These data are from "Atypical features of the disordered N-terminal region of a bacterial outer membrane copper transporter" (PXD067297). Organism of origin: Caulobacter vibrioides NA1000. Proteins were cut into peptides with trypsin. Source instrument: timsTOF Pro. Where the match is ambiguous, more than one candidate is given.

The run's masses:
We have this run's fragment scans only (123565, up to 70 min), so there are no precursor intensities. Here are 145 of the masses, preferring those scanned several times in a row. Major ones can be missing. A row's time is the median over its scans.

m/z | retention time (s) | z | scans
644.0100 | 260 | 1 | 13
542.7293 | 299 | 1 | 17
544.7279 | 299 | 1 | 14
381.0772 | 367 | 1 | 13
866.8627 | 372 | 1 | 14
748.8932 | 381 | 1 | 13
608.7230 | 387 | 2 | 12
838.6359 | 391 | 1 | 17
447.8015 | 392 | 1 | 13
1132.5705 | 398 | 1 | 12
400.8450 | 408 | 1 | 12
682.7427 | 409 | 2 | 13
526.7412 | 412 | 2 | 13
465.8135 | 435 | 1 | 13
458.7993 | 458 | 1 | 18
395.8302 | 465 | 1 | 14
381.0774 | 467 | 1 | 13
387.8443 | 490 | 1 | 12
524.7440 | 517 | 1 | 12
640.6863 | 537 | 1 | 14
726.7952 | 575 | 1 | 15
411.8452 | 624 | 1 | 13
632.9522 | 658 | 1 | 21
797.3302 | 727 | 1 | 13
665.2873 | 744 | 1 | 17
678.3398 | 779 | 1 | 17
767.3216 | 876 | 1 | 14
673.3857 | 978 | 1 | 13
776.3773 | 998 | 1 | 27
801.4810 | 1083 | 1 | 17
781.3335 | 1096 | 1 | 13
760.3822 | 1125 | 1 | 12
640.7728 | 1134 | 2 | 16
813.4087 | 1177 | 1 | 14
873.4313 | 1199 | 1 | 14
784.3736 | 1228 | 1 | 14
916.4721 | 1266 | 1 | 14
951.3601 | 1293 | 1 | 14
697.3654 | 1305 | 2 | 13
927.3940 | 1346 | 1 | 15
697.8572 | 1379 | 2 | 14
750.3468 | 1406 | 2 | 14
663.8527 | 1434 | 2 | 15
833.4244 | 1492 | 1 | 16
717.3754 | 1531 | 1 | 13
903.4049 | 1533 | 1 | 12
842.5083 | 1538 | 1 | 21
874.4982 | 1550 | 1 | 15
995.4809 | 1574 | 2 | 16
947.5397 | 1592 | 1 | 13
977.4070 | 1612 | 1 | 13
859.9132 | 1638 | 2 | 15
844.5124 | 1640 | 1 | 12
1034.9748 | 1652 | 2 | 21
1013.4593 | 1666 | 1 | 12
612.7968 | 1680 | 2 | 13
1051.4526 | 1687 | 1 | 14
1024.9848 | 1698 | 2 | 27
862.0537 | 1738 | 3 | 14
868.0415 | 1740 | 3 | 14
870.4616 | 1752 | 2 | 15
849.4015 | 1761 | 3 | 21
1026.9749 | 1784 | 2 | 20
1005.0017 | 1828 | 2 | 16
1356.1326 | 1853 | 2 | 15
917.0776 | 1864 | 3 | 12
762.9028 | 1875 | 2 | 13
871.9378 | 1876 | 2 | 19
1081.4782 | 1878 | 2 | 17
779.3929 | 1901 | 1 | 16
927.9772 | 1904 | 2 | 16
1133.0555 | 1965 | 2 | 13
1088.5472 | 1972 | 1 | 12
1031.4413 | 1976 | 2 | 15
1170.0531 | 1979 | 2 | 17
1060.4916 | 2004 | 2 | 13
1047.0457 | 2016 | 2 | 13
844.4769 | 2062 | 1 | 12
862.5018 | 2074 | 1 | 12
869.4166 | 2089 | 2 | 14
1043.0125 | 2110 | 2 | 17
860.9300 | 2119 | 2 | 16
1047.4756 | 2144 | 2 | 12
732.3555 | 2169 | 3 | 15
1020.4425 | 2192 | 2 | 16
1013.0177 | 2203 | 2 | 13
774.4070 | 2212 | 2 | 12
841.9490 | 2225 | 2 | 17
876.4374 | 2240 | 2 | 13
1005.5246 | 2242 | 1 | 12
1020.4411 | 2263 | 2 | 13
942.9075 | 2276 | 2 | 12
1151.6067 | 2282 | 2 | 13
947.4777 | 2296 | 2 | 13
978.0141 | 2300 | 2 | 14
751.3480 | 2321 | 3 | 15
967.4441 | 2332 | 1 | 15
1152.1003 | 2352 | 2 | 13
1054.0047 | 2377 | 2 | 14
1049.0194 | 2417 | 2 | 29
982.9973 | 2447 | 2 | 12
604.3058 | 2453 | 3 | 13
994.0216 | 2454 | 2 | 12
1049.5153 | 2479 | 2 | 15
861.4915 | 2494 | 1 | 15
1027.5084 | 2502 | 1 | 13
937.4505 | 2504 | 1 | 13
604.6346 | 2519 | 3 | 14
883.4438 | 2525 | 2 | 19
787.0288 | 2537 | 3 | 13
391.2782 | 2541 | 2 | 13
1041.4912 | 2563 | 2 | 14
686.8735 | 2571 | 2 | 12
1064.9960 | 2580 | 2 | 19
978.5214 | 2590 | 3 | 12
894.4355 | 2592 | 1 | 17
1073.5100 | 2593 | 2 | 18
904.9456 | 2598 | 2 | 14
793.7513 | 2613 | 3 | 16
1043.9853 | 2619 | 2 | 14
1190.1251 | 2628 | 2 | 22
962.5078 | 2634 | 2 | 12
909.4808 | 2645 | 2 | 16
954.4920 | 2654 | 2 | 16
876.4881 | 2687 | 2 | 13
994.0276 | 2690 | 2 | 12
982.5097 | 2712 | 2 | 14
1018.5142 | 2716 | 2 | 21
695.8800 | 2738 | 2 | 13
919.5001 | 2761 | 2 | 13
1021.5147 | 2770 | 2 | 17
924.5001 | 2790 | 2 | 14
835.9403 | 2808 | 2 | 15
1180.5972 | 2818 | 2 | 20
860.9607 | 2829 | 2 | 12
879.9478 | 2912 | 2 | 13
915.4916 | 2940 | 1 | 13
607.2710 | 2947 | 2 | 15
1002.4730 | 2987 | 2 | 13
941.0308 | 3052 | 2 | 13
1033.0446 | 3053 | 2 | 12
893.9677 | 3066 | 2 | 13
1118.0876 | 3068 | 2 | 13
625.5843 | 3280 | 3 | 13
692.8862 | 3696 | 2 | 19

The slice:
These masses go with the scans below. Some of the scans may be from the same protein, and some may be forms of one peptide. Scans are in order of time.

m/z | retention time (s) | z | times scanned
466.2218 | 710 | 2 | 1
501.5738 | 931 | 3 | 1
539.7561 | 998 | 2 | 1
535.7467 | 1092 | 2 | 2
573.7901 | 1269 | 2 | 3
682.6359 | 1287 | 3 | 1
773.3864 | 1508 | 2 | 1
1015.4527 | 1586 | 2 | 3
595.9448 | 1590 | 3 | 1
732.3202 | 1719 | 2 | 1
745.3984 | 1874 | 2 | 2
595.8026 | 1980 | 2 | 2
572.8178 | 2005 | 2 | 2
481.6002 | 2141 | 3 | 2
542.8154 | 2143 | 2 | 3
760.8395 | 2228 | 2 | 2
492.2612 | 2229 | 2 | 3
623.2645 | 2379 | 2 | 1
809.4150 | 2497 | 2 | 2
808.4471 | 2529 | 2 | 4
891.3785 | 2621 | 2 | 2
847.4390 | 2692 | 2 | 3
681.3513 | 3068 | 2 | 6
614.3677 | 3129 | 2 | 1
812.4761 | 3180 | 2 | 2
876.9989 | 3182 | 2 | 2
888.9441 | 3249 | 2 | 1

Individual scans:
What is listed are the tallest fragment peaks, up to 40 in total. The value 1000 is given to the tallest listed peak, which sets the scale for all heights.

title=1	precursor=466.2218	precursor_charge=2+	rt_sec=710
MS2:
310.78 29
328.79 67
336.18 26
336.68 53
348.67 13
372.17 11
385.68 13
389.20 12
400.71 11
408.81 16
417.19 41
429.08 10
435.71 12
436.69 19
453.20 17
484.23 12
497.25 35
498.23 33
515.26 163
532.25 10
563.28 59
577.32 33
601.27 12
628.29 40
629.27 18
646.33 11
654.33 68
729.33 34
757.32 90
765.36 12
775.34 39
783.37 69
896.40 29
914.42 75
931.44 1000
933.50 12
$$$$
Best hit: MERPNER [0.98]
Source protein: LysR-family transcriptional regulator (CCNA_01174, A0A0H3C7A7)
Fragment ions: 336.18 y(5)^2, 389.20 a(3), 400.71 y(6)^2, 417.19 b(3), 497.25 y(4)-H2O, 498.23 y(4)-NH3, 515.26 y(4), 628.29 b(5), 654.33 y(5)-NH3, 729.33 a(6), 757.32 b(6), 783.37 y(6)-NH3, 931.44 p

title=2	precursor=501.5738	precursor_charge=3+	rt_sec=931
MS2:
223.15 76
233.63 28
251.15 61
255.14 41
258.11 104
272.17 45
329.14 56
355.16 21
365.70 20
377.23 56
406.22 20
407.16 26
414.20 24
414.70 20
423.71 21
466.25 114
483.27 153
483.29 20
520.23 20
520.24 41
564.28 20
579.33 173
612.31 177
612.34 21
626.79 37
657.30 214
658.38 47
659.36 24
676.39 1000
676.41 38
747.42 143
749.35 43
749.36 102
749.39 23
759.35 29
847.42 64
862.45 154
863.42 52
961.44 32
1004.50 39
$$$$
Best hit: HIYQDPHEPNPR [0.99]
Source protein: GDP-mannose 4,6-dehydratase (gmd, A0A0H3C5Y5)
Fragment ions: 223.15 a(2), 251.15 b(2), 255.14 y(2)-NH3, 272.17 y(2), 423.71 y(7)^2, 483.27 y(4), 520.24 IYQD internal, 612.31 y(5), 626.79 y(10)^2, 657.30 b(5), 749.36 y(6), 961.44 y(8)

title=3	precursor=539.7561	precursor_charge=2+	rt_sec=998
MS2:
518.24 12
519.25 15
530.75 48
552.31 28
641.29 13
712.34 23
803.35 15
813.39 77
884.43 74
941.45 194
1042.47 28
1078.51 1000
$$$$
Best hit: HGATC(cam)LYTR [0.99]
Source protein: Uncharacterized protein (CCNA_01505, A0A0H3C6S9)
Fragment ions: 530.75 p-H2O^2, 552.31 y(4), 712.34 y(5), 803.35 b(7), 813.39 y(6), 884.43 y(7), 941.45 y(8), 1078.51 p

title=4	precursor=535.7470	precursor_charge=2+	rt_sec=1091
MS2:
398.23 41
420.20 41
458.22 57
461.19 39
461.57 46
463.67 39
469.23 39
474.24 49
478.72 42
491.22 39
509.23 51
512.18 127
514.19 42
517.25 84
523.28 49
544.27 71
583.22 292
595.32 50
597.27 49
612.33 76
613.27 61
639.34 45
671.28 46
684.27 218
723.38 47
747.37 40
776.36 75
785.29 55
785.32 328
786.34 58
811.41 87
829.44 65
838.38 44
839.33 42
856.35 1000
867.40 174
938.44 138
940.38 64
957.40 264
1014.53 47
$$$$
Best hit: FEQAHPQVD [0.60] / something else [0.40]
Source protein: LysR-family transcriptional regulator (CCNA_01174, A0A0H3C7A7), if the peptide is right
Fragment ions: 458.22 y(4), 469.23 b(8)^2, 613.27 b(5), 776.36 y(7)-H2O, 838.38 b(7)

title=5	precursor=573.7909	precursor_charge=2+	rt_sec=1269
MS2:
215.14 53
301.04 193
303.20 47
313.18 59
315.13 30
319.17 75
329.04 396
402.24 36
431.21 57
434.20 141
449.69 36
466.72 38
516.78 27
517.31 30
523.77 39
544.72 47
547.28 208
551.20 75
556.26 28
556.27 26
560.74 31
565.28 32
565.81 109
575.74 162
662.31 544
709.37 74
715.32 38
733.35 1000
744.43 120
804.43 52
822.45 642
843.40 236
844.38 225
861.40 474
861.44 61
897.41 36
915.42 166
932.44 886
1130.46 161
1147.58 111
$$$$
Best hit: TLAQADLDSGR [0.99]
Source protein: LysR-family transcriptional regulator (CCNA_01174, A0A0H3C7A7)
Fragment ions: 215.14 b(2), 315.13 QAD internal, 319.17 y(3), 431.21 y(8)^2, 434.20 y(4), 466.72 y(9)^2, 547.28 y(5), 565.28 p-NH3^2, 662.31 y(6), 733.35 y(7), 843.40 y(8)-H2O, 844.38 y(8)-NH3, 861.40 y(8), 915.42 y(9)-NH3, 932.44 y(9)

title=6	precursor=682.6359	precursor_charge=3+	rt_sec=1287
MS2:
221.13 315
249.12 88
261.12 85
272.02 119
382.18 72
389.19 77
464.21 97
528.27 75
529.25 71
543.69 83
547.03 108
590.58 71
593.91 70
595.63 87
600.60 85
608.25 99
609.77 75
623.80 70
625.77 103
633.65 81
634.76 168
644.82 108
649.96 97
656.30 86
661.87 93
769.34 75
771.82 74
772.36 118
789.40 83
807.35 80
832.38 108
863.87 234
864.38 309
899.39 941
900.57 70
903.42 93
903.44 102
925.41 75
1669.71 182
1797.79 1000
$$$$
Best hit: TFAGGADDYM(ox)TKPFHKDE [0.80] / something else [0.20]
Source protein: Cell cycle transcriptional regulator CtrA (ctrA, B8H358), if the peptide is right
Fragment ions: 221.13 a(2), 249.12 b(2), 656.30 y(10)^2, 772.36 y(6), 863.87 y(15)^2, 864.38 y(15)^2+i, 899.39 y(16)^2, 1669.71 y(14), 1797.79 y(16)

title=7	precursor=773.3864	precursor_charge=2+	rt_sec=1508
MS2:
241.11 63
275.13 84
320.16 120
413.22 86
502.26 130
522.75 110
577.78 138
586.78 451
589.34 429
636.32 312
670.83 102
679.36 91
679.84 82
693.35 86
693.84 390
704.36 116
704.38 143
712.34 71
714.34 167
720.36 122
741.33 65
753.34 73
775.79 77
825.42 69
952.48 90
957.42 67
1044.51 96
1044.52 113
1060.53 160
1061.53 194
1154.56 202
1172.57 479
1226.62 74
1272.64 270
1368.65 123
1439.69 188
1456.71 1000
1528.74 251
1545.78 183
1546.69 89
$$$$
Best hit: GYVLRDPNEQVNAA [0.99]
Source protein: Cell cycle transcriptional regulator CtrA (ctrA, B8H358)
Fragment ions: 275.13 y(3), 320.16 b(3), 502.26 y(5), 522.75 b(9)^2, 577.78 b(10)-H2O^2, 586.78 b(10)^2, 589.34 b(5), 636.32 b(11)^2, 693.35 b(12)^2, 704.38 b(6), 720.36 b(13)-NH3^2, 957.42 y(9), 1044.51 b(9), 1154.56 b(10)-H2O, 1172.57 b(10), 1226.62 y(11), 1368.65 b(12)-NH3, 1439.69 b(13)-NH3, 1456.71 b(13)

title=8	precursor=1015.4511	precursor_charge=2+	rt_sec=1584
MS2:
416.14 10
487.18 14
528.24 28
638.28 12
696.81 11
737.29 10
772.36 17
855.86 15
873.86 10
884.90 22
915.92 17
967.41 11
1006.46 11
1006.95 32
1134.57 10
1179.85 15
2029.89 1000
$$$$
Best hit: TFAGGADDYMTKPFHKDE [0.60] / something else [0.40]
Source protein: Cell cycle transcriptional regulator CtrA (ctrA, B8H358), if the peptide is right
Fragment ions: 528.24 y(4), 696.81 y(11)-H2O^2, 772.36 y(6), 855.86 y(15)^2, 1006.46 p-H2O^2, 1006.95 p-NH3^2, 2029.89 p

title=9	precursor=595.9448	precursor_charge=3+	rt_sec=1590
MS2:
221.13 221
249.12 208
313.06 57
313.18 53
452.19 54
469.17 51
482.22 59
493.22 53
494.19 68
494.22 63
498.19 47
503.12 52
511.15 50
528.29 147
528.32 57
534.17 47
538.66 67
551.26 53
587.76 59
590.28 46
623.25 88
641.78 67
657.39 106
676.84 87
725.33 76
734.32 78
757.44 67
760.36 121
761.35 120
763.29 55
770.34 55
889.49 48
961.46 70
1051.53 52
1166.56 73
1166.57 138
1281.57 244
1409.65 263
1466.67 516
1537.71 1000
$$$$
Best hit: TFAGGADDYMTKPFHK [0.99]
Source protein: Cell cycle transcriptional regulator CtrA (ctrA, B8H358)
Fragment ions: 221.13 a(2), 249.12 b(2), 528.29 y(4), 590.28 p-NH3^3, 725.33 y(13)-NH3^2, 757.44 y(6), 760.36 y(14)-H2O^2, 1051.53 y(8), 1166.56 y(9), 1281.57 y(10), 1409.65 y(12), 1466.67 y(13), 1537.71 y(14)

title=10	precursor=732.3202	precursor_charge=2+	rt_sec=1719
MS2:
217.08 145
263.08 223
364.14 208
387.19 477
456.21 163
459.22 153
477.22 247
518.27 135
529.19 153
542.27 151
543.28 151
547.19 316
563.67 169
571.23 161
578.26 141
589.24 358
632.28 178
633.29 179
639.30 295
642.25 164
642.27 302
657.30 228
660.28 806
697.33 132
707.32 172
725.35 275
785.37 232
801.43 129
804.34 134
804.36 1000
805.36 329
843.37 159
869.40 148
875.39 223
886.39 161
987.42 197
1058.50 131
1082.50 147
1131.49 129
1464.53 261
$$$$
Best hit: SDIASDAPETLTDE [0.50] / SDLASDAPETLTDE [0.50]
Source protein: PaaI-family thioesterase (CCNA_02188, A0A0H3C978)
Fragment ions, taking the likeliest candidate: 217.08 TD internal, 263.08 y(2), 364.14 y(3), 387.19 b(4), 456.21 b(5)-H2O, 477.22 y(4), 571.23 b(6)-H2O, 578.26 y(5), 589.24 b(6), 642.27 b(7)-H2O, 660.28 b(7), 707.32 y(6), 804.36 y(7), 875.39 y(8), 886.39 b(9), 987.42 b(10), 1082.50 b(11)-H2O

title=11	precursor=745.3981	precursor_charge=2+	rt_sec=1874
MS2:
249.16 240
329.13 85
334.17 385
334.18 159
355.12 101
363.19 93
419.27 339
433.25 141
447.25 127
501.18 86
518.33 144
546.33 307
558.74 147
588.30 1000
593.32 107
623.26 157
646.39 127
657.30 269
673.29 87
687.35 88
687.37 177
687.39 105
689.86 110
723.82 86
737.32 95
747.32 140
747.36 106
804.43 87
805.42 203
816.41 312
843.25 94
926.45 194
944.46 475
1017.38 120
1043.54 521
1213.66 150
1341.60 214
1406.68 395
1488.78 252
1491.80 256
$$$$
Best hit: LYGLVQEVPQSEK [0.99]
Source protein: GDP-mannose 4,6-dehydratase (gmd, A0A0H3C5Y5)
Fragment ions: 249.16 a(2), 334.18 b(3), 363.19 y(3), 546.33 b(5), 588.30 y(5), 687.37 y(6), 816.41 y(7), 926.45 y(8)-H2O, 944.46 y(8), 1043.54 y(9), 1213.66 y(11)

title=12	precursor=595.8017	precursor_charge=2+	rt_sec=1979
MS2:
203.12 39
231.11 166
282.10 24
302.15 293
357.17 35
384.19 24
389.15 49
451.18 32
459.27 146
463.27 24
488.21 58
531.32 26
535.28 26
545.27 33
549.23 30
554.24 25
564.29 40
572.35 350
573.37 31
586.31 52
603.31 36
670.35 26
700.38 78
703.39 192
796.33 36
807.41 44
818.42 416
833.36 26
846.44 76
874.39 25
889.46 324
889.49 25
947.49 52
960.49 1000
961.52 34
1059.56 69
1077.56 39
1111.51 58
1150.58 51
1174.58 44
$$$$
Best hit: MVAADMINVAR [0.99]
Source protein: GDP-mannose 4,6-dehydratase (gmd, A0A0H3C5Y5)
Fragment ions: 203.12 a(2), 231.11 b(2), 302.15 b(3), 357.17 VAAD internal, 389.15 AADM internal, 459.27 y(4), 488.21 b(5), 572.35 y(5), 703.39 y(6), 818.42 y(7), 889.46 y(8), 960.49 y(9), 1059.56 y(10)

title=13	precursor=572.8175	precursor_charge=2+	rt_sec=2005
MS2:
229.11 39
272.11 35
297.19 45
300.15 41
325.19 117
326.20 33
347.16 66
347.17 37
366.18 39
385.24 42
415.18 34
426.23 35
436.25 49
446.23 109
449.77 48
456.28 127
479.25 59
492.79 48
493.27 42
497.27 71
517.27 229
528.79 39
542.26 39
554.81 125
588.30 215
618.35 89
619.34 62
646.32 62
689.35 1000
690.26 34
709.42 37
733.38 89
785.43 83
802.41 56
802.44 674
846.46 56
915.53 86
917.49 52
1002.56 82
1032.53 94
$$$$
Best hit: AASLLTAAVDGR [0.99]
Source protein: LysR-family transcriptional regulator (CCNA_01174, A0A0H3C7A7)
Fragment ions: 325.19 b(4)-H2O, 347.16 y(3), 385.24 ASLL internal, 446.23 y(4), 456.28 b(5), 493.27 y(10)-NH3^2, 517.27 y(5), 528.79 y(11)-NH3^2, 588.30 y(6), 689.35 y(7), 785.43 y(8)-NH3, 802.44 y(8), 915.53 y(9), 1002.56 y(10)

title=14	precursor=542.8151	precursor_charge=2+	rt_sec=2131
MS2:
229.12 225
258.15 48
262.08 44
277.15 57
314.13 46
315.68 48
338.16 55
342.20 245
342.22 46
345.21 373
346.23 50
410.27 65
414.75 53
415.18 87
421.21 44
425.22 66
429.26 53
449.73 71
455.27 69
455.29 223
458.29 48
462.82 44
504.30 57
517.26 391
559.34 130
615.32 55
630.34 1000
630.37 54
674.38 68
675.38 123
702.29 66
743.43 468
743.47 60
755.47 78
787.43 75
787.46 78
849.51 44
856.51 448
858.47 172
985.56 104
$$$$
Best hit: VELLIGDPTK [0.99]
Source protein: GDP-mannose 4,6-dehydratase (gmd, A0A0H3C5Y5)
Fragment ions: 229.12 b(2), 315.68 y(6)^2, 342.20 b(3), 345.21 y(3), 455.29 b(4), 517.26 y(5), 630.34 y(6), 743.43 y(7), 856.51 y(8), 985.56 y(9)

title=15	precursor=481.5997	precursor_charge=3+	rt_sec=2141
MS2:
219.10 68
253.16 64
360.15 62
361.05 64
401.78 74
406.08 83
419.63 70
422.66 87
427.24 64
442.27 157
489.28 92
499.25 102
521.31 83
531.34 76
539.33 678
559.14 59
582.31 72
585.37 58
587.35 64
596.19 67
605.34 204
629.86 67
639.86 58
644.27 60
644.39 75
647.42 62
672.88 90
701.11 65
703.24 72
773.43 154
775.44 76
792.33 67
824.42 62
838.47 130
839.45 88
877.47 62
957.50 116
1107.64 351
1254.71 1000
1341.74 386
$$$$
Best hit: TSFLRPAMPGPLR [0.99]
Source protein: PaaI-family thioesterase (CCNA_02188, A0A0H3C978)
Fragment ions: 442.27 y(4), 489.28 y(9)-NH3^2, 539.33 y(5), 605.34 b(5), 773.43 b(7), 1107.64 y(10), 1254.71 y(11), 1341.74 y(12)

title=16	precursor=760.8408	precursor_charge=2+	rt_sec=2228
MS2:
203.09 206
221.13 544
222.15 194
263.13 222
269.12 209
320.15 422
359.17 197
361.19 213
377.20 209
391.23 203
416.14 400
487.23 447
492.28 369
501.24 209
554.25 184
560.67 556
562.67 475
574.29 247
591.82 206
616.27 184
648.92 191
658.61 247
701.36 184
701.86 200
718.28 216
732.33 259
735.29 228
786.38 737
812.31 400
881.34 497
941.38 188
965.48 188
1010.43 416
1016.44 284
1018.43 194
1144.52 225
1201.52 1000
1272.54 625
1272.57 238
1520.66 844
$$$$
Compared with scan 9, this peptide measures about 265.15 Da lighter. Moved by the same mass: that scan's y(4) to 263.13 (y(2) here), y(6) to 492.28 (y(4) here), y(8) to 786.38 (y(6) here), y(10) to 1016.44 (y(8) here), y(13) to 1201.52 (y(11) here).
Best hit: TFAGGADDYMTKPF [0.99]
Source protein: Cell cycle transcriptional regulator CtrA (ctrA, B8H358)
Fragment ions: 221.13 a(2), 263.13 y(2), 320.15 b(3), 359.17 b(4)-H2O, 361.19 MTK internal, 391.23 y(3), 487.23 b(6)-H2O, 492.28 y(4), 735.29 b(8), 786.38 y(6), 1016.44 y(8), 1201.52 y(11), 1272.54 y(12), 1520.66 p

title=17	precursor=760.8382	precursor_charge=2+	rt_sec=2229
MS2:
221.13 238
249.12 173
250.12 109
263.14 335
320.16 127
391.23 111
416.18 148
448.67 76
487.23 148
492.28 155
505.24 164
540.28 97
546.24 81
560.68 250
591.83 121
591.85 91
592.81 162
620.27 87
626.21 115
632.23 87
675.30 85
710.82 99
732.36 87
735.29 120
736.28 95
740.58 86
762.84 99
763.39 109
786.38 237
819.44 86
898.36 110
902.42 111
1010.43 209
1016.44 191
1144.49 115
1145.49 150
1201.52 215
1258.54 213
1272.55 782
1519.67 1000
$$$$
The same precursor as scan 16 and at about the same time. Recurring here: scan 16's b(8), y(2), y(3), y(4), y(6), y(8), y(11) and y(12).
Best hit: TFAGGADDYMTKPF [0.99]
Source protein: Cell cycle transcriptional regulator CtrA (ctrA, B8H358)
Fragment ions: 221.13 a(2), 249.12 b(2), 263.14 y(2), 320.16 b(3), 391.23 y(3), 487.23 b(6)-H2O, 492.28 y(4), 505.24 b(6), 620.27 b(7), 735.29 b(8), 786.38 y(6), 898.36 b(9), 1016.44 y(8), 1144.49 y(10), 1145.49 y(10)+i, 1201.52 y(11), 1258.54 b(12), 1272.55 y(12)

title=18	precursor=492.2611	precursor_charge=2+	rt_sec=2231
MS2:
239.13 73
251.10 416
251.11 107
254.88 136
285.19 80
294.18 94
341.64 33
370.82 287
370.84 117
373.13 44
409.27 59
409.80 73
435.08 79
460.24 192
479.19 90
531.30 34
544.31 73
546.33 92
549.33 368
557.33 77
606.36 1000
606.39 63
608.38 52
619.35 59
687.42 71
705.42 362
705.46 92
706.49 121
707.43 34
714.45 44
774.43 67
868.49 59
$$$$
Best hit: DYVGAALFK [0.99]
Source protein: LysR-family transcriptional regulator (CCNA_01174, A0A0H3C7A7)
Fragment ions: 251.10 a(2), 294.18 y(2), 549.33 y(5), 606.36 y(6), 705.42 y(7), 868.49 y(8)

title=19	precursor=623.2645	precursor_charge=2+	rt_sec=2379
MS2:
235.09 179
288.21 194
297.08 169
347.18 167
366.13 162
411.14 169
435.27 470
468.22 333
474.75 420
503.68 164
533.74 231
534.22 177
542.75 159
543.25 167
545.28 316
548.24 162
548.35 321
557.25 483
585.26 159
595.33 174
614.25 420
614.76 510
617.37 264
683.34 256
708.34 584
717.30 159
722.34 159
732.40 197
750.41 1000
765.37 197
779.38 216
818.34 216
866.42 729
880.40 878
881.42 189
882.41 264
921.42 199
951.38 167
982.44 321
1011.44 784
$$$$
Best hit: FFLHYGDMTD [0.99]
Source protein: GDP-mannose 4,6-dehydratase (gmd, A0A0H3C5Y5)
Fragment ions: 235.09 y(2), 366.13 y(3), 545.28 b(4), 614.25 p-H2O^2, 614.76 p-NH3^2, 708.34 b(5), 765.37 b(6), 880.40 b(7), 951.38 y(8), 1011.44 b(8)

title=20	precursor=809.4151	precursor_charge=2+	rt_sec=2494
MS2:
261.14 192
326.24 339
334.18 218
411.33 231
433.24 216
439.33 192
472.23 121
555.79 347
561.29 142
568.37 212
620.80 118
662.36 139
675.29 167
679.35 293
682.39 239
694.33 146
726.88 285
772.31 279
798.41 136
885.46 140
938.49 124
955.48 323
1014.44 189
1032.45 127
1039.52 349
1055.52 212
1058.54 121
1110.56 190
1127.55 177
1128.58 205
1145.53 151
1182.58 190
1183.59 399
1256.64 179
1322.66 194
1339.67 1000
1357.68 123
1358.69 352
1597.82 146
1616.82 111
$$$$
Best hit: VLLIEDDSATAQTIE [0.99]
Source protein: Cell cycle transcriptional regulator CtrA (ctrA, B8H358)
Fragment ions: 261.14 y(2), 326.24 b(3), 411.33 a(4), 439.33 b(4), 472.23 y(4)-H2O, 561.29 y(5), 568.37 b(5), 798.41 b(7), 885.46 b(8), 938.49 b(9)-H2O, 1032.45 y(10)-H2O, 1039.52 b(10)-H2O, 1110.56 b(11)-H2O, 1128.58 b(11), 1256.64 b(12), 1339.67 b(13)-H2O, 1357.68 b(13)

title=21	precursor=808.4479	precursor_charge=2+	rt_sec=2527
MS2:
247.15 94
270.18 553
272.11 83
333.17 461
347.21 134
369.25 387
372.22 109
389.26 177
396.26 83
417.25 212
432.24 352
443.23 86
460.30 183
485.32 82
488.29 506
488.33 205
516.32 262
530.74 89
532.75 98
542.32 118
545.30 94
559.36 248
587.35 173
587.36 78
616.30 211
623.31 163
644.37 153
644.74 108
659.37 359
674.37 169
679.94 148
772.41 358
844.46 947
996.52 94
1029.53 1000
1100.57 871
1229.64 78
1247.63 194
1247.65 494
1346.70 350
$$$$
Best hit: GLVVFAGQANNLVDAK [0.99]
Source protein: Uncharacterized protein (CCNA_01505, A0A0H3C6S9)
Fragment ions: 270.18 b(3), 333.17 y(3), 369.25 b(4), 417.25 VVFA internal, 432.24 y(4), 516.32 b(5), 559.36 a(6), 587.36 b(6), 644.37 b(7), 659.37 y(6), 844.46 y(8), 1029.53 y(10), 1100.57 y(11), 1229.64 y(12)-H2O, 1247.63 y(12), 1346.70 y(13)

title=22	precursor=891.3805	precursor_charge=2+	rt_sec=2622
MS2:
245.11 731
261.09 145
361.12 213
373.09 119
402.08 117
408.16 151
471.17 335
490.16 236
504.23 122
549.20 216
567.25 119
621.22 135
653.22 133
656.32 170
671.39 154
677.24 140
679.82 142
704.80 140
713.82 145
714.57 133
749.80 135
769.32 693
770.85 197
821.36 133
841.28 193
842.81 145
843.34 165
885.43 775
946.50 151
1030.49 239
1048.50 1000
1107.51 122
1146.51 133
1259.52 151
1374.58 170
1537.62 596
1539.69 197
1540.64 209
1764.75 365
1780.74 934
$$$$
Best hit: EMFLNHLYGGMDEPE [0.99]
Source protein: Cell cycle transcriptional regulator CtrA (ctrA, B8H358)
Fragment ions: 245.11 y(2), 261.09 b(2), 408.16 b(3), 471.17 y(4)-H2O, 677.24 y(6), 704.80 b(12)^2, 769.32 b(13)^2, 885.43 b(7), 1030.49 b(8)-H2O, 1048.50 b(8), 1374.58 y(12), 1537.62 b(13)

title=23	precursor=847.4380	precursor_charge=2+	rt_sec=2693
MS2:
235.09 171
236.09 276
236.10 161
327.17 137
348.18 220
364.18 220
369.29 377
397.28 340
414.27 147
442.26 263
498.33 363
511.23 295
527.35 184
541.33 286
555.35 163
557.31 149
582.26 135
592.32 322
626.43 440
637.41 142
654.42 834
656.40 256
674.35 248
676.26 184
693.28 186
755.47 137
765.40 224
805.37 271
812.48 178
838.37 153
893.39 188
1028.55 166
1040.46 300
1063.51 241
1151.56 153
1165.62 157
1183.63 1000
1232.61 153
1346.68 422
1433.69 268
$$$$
Best hit: VALITGVTGQDGAYLSE [0.99]
Source protein: GDP-mannose 4,6-dehydratase (gmd, A0A0H3C5Y5)
Fragment ions: 235.09 y(2), 348.18 y(3), 364.18 YLS internal, 369.29 a(4), 397.28 b(4), 498.33 b(5), 511.23 y(4), 527.35 a(6), 555.35 b(6), 626.43 a(7), 654.42 b(7), 755.47 b(8), 812.48 b(9), 1040.46 y(10), 1165.62 b(13)-H2O, 1183.63 b(13), 1346.68 b(14)

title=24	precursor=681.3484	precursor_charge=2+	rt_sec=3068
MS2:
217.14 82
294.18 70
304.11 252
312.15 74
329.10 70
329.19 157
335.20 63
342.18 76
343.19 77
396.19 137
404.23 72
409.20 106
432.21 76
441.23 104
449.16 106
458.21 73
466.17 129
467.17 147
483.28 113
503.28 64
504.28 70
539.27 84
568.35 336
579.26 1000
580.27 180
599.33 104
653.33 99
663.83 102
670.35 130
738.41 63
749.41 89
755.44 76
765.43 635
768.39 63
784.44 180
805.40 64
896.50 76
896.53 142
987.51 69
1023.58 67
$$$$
Best hit: INTPIMILSGSSE [0.60] / something else [0.40]
Source protein: Cell cycle transcriptional regulator CtrA (ctrA, B8H358), if the peptide is right
Fragment ions: 304.11 y(3)-H2O, 312.15 b(3)-NH3, 329.19 b(3), 342.18 PIM internal, 409.20 b(4)-NH3, 466.17 y(5), 568.35 PIMIL internal, 579.26 y(6), 653.33 b(6)-NH3, 670.35 b(6), 765.43 b(7)-H2O, 896.53 b(8)

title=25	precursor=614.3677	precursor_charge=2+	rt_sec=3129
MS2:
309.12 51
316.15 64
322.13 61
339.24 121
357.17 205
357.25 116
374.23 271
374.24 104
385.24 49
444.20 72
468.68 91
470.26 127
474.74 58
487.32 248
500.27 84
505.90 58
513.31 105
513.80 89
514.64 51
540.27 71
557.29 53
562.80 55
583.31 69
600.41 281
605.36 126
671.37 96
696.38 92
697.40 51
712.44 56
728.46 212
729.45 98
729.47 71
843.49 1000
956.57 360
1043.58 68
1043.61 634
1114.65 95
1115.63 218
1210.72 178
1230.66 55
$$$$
Best hit: LASIDQLLNLK [0.99]
Source protein: Uncharacterized protein (CCNA_01154, A0A0H3C7F4)
Fragment ions: 316.15 SID internal, 374.24 y(3), 487.32 y(4), 500.27 b(5), 513.31 y(9)-H2O^2, 513.80 y(9)-NH3^2, 600.41 y(5), 605.36 p-H2O^2, 728.46 y(6), 843.49 y(7), 956.57 y(8), 1043.61 y(9), 1114.65 y(10)

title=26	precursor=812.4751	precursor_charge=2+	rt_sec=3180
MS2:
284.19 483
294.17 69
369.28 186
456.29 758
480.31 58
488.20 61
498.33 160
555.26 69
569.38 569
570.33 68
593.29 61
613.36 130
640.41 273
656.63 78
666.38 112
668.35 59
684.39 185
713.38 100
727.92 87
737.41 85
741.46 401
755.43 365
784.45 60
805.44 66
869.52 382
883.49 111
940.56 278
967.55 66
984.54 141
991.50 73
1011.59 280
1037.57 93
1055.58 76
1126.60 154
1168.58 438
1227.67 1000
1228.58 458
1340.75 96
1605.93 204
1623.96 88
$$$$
Best hit: GLLLTDAAQTALPALR [0.99]
Source protein: LysR-family transcriptional regulator (CCNA_01174, A0A0H3C7A7)
Fragment ions: 284.19 b(3), 456.29 y(4), 480.31 b(5)-H2O, 498.33 b(5), 569.38 y(5), 613.36 b(6), 640.41 y(6), 666.38 b(7)-H2O, 684.39 b(7), 737.41 b(8)-H2O, 741.46 y(7), 755.43 b(8), 869.52 y(8), 883.49 b(9), 940.56 y(9), 984.54 b(10), 1011.59 y(10), 1037.57 b(11)-H2O, 1055.58 b(11), 1126.60 y(11), 1227.67 y(12), 1340.75 y(13)

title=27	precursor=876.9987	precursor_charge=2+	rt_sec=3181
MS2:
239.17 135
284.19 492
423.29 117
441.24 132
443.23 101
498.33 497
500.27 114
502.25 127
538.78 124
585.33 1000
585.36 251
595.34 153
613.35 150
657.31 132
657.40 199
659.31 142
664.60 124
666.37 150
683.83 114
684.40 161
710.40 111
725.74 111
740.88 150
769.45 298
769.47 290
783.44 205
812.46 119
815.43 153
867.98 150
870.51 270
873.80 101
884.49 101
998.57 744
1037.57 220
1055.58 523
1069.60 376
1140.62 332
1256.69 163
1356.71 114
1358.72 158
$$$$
Relative to scan 26, this peptide measures about 129.05 Da heavier. The peaks in common include that scan's b(3), b(5), b(6), b(7) and b(11). Shifted by that mass: that scan's y(4) to 585.33 (y(5) here), y(6) to 769.45 (y(7) here), y(7) to 870.51 (y(8) here), y(8) to 998.57 (y(9) here), y(9) to 1069.60 (y(10) here).
Best hit: GLLLTDAAQTALPALRE [0.99]
Source protein: LysR-family transcriptional regulator (CCNA_01174, A0A0H3C7A7)
Fragment ions: 284.19 b(3), 498.33 b(5), 585.33 y(5), 585.36 a(6), 595.34 b(6)-H2O, 613.35 b(6), 666.37 b(7)-H2O, 684.40 b(7), 769.45 y(7), 783.44 y(15)-NH3^2, 867.98 p-H2O^2, 870.51 y(8), 998.57 y(9), 1037.57 b(11)-H2O, 1055.58 b(11), 1069.60 y(10), 1140.62 y(11), 1356.71 y(13)

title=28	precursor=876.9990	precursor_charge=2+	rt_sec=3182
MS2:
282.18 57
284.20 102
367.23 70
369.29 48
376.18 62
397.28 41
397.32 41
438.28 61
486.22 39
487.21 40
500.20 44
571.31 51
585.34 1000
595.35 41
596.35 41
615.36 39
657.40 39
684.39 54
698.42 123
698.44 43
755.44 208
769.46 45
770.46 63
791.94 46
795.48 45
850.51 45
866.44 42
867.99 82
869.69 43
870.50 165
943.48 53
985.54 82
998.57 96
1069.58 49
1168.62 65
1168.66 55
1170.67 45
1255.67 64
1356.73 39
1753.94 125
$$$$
The same precursor as scan 27 and at about the same time. The peaks in common include scan 27's b(3), b(7), y(5), y(7), y(8), y(9), y(10) and y(13).
Best hit: GLLLTDAAQTALPALRE [0.99]
Source protein: LysR-family transcriptional regulator (CCNA_01174, A0A0H3C7A7)
Fragment ions: 282.18 ALP internal, 284.20 b(3), 369.29 a(4), 397.28 b(4), 438.28 PALR internal, 585.34 y(5), 595.35 b(6)-H2O, 684.39 b(7), 698.42 y(6), 755.44 b(8), 769.46 y(7), 791.94 y(15)^2, 867.99 p-H2O^2, 870.50 y(8), 998.57 y(9), 1069.58 y(10), 1168.66 b(12), 1255.67 y(12), 1356.73 y(13)

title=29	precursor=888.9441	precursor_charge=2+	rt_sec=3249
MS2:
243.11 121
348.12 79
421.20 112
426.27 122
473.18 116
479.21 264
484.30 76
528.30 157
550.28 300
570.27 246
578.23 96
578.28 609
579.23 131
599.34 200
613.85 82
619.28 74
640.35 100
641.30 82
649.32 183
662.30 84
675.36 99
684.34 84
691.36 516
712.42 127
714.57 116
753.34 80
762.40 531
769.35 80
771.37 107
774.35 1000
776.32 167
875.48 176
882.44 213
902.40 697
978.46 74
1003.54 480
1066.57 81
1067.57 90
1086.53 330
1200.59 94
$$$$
Best hit: YSDLVIALQPVMNQAD [0.90]
Source protein: Uncharacterized protein (CCNA_01505, A0A0H3C6S9)
Fragment ions: 243.11 NQ internal, 348.12 b(3)-H2O, 479.21 b(4), 550.28 a(5), 570.27 PVMNQ internal, 578.23 y(5), 578.28 b(5), 641.30 PVMNQA internal, 691.36 b(6), 762.40 b(7), 774.35 y(7), 875.48 b(8), 902.40 y(8), 1003.54 b(9), 1086.53 y(10)

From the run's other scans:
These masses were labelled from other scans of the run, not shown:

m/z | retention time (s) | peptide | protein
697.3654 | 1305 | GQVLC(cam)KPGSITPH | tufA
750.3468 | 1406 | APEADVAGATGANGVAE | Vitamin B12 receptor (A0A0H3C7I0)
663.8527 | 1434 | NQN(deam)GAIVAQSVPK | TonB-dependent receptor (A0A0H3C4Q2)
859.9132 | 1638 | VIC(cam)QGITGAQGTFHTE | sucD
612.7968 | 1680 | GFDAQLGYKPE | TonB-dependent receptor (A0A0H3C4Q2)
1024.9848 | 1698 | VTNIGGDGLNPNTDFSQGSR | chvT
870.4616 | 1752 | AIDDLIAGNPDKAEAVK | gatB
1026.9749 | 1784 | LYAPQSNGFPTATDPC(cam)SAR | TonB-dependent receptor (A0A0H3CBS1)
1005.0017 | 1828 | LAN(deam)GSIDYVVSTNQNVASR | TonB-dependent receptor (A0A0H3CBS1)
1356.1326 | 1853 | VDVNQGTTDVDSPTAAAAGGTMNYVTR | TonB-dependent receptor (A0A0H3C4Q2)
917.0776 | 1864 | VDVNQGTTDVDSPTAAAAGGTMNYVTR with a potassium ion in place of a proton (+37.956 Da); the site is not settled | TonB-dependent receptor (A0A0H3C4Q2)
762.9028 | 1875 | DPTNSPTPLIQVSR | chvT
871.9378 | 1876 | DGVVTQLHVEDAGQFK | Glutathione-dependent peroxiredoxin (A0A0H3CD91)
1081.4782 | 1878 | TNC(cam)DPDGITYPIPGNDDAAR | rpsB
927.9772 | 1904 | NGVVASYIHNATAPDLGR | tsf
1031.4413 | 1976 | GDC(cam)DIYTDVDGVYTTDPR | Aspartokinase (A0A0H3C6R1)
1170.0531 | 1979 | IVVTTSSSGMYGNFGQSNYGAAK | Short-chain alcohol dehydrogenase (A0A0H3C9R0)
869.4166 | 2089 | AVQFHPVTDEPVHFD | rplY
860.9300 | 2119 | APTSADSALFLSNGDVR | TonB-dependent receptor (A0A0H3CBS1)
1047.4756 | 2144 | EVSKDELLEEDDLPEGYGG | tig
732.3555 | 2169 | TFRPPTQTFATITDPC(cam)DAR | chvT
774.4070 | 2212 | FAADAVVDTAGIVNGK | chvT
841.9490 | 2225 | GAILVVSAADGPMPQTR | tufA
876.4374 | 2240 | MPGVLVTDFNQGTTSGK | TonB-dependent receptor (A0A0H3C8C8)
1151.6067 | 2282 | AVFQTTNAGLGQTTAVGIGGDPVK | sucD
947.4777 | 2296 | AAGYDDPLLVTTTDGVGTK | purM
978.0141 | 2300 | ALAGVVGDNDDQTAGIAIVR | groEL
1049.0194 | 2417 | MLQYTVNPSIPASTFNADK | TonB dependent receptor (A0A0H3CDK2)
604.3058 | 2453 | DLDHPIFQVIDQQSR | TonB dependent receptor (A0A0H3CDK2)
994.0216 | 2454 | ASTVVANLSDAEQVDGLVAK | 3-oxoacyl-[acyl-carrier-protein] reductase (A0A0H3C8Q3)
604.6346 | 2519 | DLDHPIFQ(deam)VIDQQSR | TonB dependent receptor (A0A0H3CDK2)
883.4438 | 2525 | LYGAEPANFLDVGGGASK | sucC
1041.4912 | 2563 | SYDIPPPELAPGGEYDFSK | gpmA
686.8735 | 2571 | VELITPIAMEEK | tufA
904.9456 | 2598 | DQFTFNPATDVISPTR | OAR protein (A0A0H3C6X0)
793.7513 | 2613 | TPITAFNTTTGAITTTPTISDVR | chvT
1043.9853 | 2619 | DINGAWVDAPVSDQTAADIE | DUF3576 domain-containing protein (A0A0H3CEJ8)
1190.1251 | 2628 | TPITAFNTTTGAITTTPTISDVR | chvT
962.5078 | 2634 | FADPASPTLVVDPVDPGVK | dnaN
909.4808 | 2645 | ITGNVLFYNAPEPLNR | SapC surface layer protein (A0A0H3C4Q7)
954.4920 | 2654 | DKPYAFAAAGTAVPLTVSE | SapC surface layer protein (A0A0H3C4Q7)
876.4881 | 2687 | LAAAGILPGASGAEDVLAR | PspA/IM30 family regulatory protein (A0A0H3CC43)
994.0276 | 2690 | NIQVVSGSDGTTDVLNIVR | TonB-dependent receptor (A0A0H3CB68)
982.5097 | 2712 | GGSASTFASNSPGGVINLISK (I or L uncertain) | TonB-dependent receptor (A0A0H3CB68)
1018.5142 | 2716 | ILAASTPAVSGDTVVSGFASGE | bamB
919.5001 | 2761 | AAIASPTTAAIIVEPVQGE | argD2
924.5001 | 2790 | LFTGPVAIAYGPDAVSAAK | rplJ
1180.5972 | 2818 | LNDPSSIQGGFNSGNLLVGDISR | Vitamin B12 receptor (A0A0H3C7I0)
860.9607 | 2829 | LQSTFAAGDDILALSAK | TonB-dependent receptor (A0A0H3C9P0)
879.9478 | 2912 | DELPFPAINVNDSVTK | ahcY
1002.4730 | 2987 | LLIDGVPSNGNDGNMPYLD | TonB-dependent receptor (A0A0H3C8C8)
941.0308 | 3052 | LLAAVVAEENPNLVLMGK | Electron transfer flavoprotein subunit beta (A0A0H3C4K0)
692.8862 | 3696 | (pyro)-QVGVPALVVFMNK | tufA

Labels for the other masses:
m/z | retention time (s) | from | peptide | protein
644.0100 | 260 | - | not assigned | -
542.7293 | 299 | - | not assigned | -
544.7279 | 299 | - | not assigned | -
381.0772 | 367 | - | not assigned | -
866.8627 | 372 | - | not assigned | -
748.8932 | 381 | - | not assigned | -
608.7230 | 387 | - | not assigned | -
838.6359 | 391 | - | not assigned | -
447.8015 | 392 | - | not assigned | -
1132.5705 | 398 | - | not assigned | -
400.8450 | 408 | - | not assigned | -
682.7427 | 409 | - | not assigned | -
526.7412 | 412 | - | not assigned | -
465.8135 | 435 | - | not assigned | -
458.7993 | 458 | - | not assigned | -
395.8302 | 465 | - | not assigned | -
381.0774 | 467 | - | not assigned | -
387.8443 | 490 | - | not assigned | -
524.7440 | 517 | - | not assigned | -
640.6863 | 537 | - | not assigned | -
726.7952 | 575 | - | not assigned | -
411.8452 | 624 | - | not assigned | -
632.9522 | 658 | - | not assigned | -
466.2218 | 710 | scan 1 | MERPNER | LysR-family transcriptional regulator (A0A0H3C7A7)
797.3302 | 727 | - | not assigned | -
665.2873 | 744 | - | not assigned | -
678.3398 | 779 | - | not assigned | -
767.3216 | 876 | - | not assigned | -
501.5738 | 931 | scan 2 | HIYQDPHEPNPR | gmd
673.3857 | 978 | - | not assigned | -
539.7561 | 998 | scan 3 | HGATC(cam)LYTR | Uncharacterized protein (A0A0H3C6S9)
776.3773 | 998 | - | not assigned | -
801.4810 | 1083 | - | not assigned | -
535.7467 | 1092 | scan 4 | FEQAHPQVD (uncertain) | LysR-family transcriptional regulator (A0A0H3C7A7), if the peptide is right
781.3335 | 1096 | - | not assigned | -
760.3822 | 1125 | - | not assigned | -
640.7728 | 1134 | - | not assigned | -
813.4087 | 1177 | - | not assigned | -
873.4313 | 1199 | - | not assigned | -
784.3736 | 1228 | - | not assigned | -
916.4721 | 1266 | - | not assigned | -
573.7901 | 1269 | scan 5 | TLAQADLDSGR | LysR-family transcriptional regulator (A0A0H3C7A7)
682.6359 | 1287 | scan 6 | TFAGGADDYM(ox)TKPFHKDE (uncertain) | ctrA, if the peptide is right
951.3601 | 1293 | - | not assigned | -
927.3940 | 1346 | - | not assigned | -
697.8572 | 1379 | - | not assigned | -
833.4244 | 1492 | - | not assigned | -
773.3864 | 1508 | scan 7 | GYVLRDPNEQVNAA | ctrA
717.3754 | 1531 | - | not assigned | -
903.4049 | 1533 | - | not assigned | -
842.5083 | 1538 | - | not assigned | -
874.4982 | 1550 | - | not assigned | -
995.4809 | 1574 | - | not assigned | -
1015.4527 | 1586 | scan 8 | TFAGGADDYMTKPFHKDE (uncertain) | ctrA, if the peptide is right
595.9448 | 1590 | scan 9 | TFAGGADDYMTKPFHK | ctrA
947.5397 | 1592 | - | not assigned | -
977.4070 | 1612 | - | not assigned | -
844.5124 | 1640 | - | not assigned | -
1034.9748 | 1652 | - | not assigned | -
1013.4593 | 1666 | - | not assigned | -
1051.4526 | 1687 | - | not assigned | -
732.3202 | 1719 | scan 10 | SDIASDAPETLTDE (I or L uncertain) | PaaI-family thioesterase (A0A0H3C978)
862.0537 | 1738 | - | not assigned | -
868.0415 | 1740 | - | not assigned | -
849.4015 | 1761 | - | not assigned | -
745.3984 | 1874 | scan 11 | LYGLVQEVPQSEK | gmd
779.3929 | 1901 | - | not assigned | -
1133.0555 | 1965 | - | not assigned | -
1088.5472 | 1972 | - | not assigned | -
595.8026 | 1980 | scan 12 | MVAADMINVAR | gmd
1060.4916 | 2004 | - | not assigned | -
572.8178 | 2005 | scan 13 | AASLLTAAVDGR | LysR-family transcriptional regulator (A0A0H3C7A7)
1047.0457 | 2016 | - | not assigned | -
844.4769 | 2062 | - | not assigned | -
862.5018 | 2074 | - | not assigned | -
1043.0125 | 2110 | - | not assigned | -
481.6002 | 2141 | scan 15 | TSFLRPAMPGPLR | PaaI-family thioesterase (A0A0H3C978)
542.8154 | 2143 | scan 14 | VELLIGDPTK | gmd
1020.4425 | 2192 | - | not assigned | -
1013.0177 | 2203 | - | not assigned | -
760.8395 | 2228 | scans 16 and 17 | TFAGGADDYMTKPF | ctrA
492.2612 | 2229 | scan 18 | DYVGAALFK | LysR-family transcriptional regulator (A0A0H3C7A7)
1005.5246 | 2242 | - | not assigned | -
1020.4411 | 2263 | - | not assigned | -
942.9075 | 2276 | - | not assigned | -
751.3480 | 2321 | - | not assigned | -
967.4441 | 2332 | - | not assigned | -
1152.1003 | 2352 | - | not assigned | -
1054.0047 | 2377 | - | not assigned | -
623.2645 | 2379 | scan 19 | FFLHYGDMTD | gmd
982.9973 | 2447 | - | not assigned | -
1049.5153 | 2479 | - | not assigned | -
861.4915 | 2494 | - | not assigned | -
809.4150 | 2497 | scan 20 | VLLIEDDSATAQTIE | ctrA
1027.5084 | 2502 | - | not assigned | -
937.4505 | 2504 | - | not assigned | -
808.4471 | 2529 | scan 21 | GLVVFAGQANNLVDAK | Uncharacterized protein (A0A0H3C6S9)
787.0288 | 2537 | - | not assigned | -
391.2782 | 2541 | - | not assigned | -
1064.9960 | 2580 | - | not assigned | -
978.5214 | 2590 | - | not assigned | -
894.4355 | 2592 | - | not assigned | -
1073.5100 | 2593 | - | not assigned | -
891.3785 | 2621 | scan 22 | EMFLNHLYGGMDEPE | ctrA
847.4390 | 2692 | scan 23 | VALITGVTGQDGAYLSE | gmd
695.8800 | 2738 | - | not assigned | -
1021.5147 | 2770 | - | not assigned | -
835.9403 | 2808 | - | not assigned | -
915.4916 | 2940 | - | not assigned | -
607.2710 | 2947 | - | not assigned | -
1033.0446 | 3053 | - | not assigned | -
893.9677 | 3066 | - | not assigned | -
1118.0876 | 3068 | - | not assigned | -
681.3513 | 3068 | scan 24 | INTPIMILSGSSE (uncertain) | ctrA, if the peptide is right
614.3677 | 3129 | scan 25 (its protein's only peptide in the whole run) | LASIDQLLNLK | Uncharacterized protein (A0A0H3C7F4) (rests on one peptide)
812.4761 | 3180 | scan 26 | GLLLTDAAQTALPALR | LysR-family transcriptional regulator (A0A0H3C7A7)
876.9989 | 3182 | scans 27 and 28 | GLLLTDAAQTALPALRE | LysR-family transcriptional regulator (A0A0H3C7A7)
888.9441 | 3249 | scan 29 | YSDLVIALQPVMNQAD | Uncharacterized protein (A0A0H3C6S9)
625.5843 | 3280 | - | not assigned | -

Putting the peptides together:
- Scans 1, 5, 13, 18, 26, 27 and 28: 6 peptides of LysR-family transcriptional regulator (CCNA_01174, A0A0H3C7A7). These scans cover residues 1-7, 51-59, 64-80, 88-99 and 252-262 of its 318 residues. Scan 4 may belong here too.
- Scans 2, 11, 12, 14, 19 and 23: 6 peptides of GDP-mannose 4,6-dehydratase (gmd, A0A0H3C5Y5). These scans cover residues 9-25, 51-72, 141-153, 312-321 and 341-351 of its 358 residues.
- Scans 3, 21 and 29: 3 peptides of Uncharacterized protein (CCNA_01505, A0A0H3C6S9). These scans cover residues 40-55, 65-73 and 85-100 of its 100 residues.
- Scans 7, 9, 16, 17, 20 and 22: 5 peptides of Cell cycle transcriptional regulator CtrA (ctrA, B8H358). These scans cover residues 3-17, 90-105, 172-186 and 218-231 of its 231 residues. Scans 6, 8 and 24 may belong here too.
- Scans 10 and 15: 2 peptides of PaaI-family thioesterase (CCNA_02188, A0A0H3C978). These scans cover residues 2-15 and 100-112 of its 157 residues.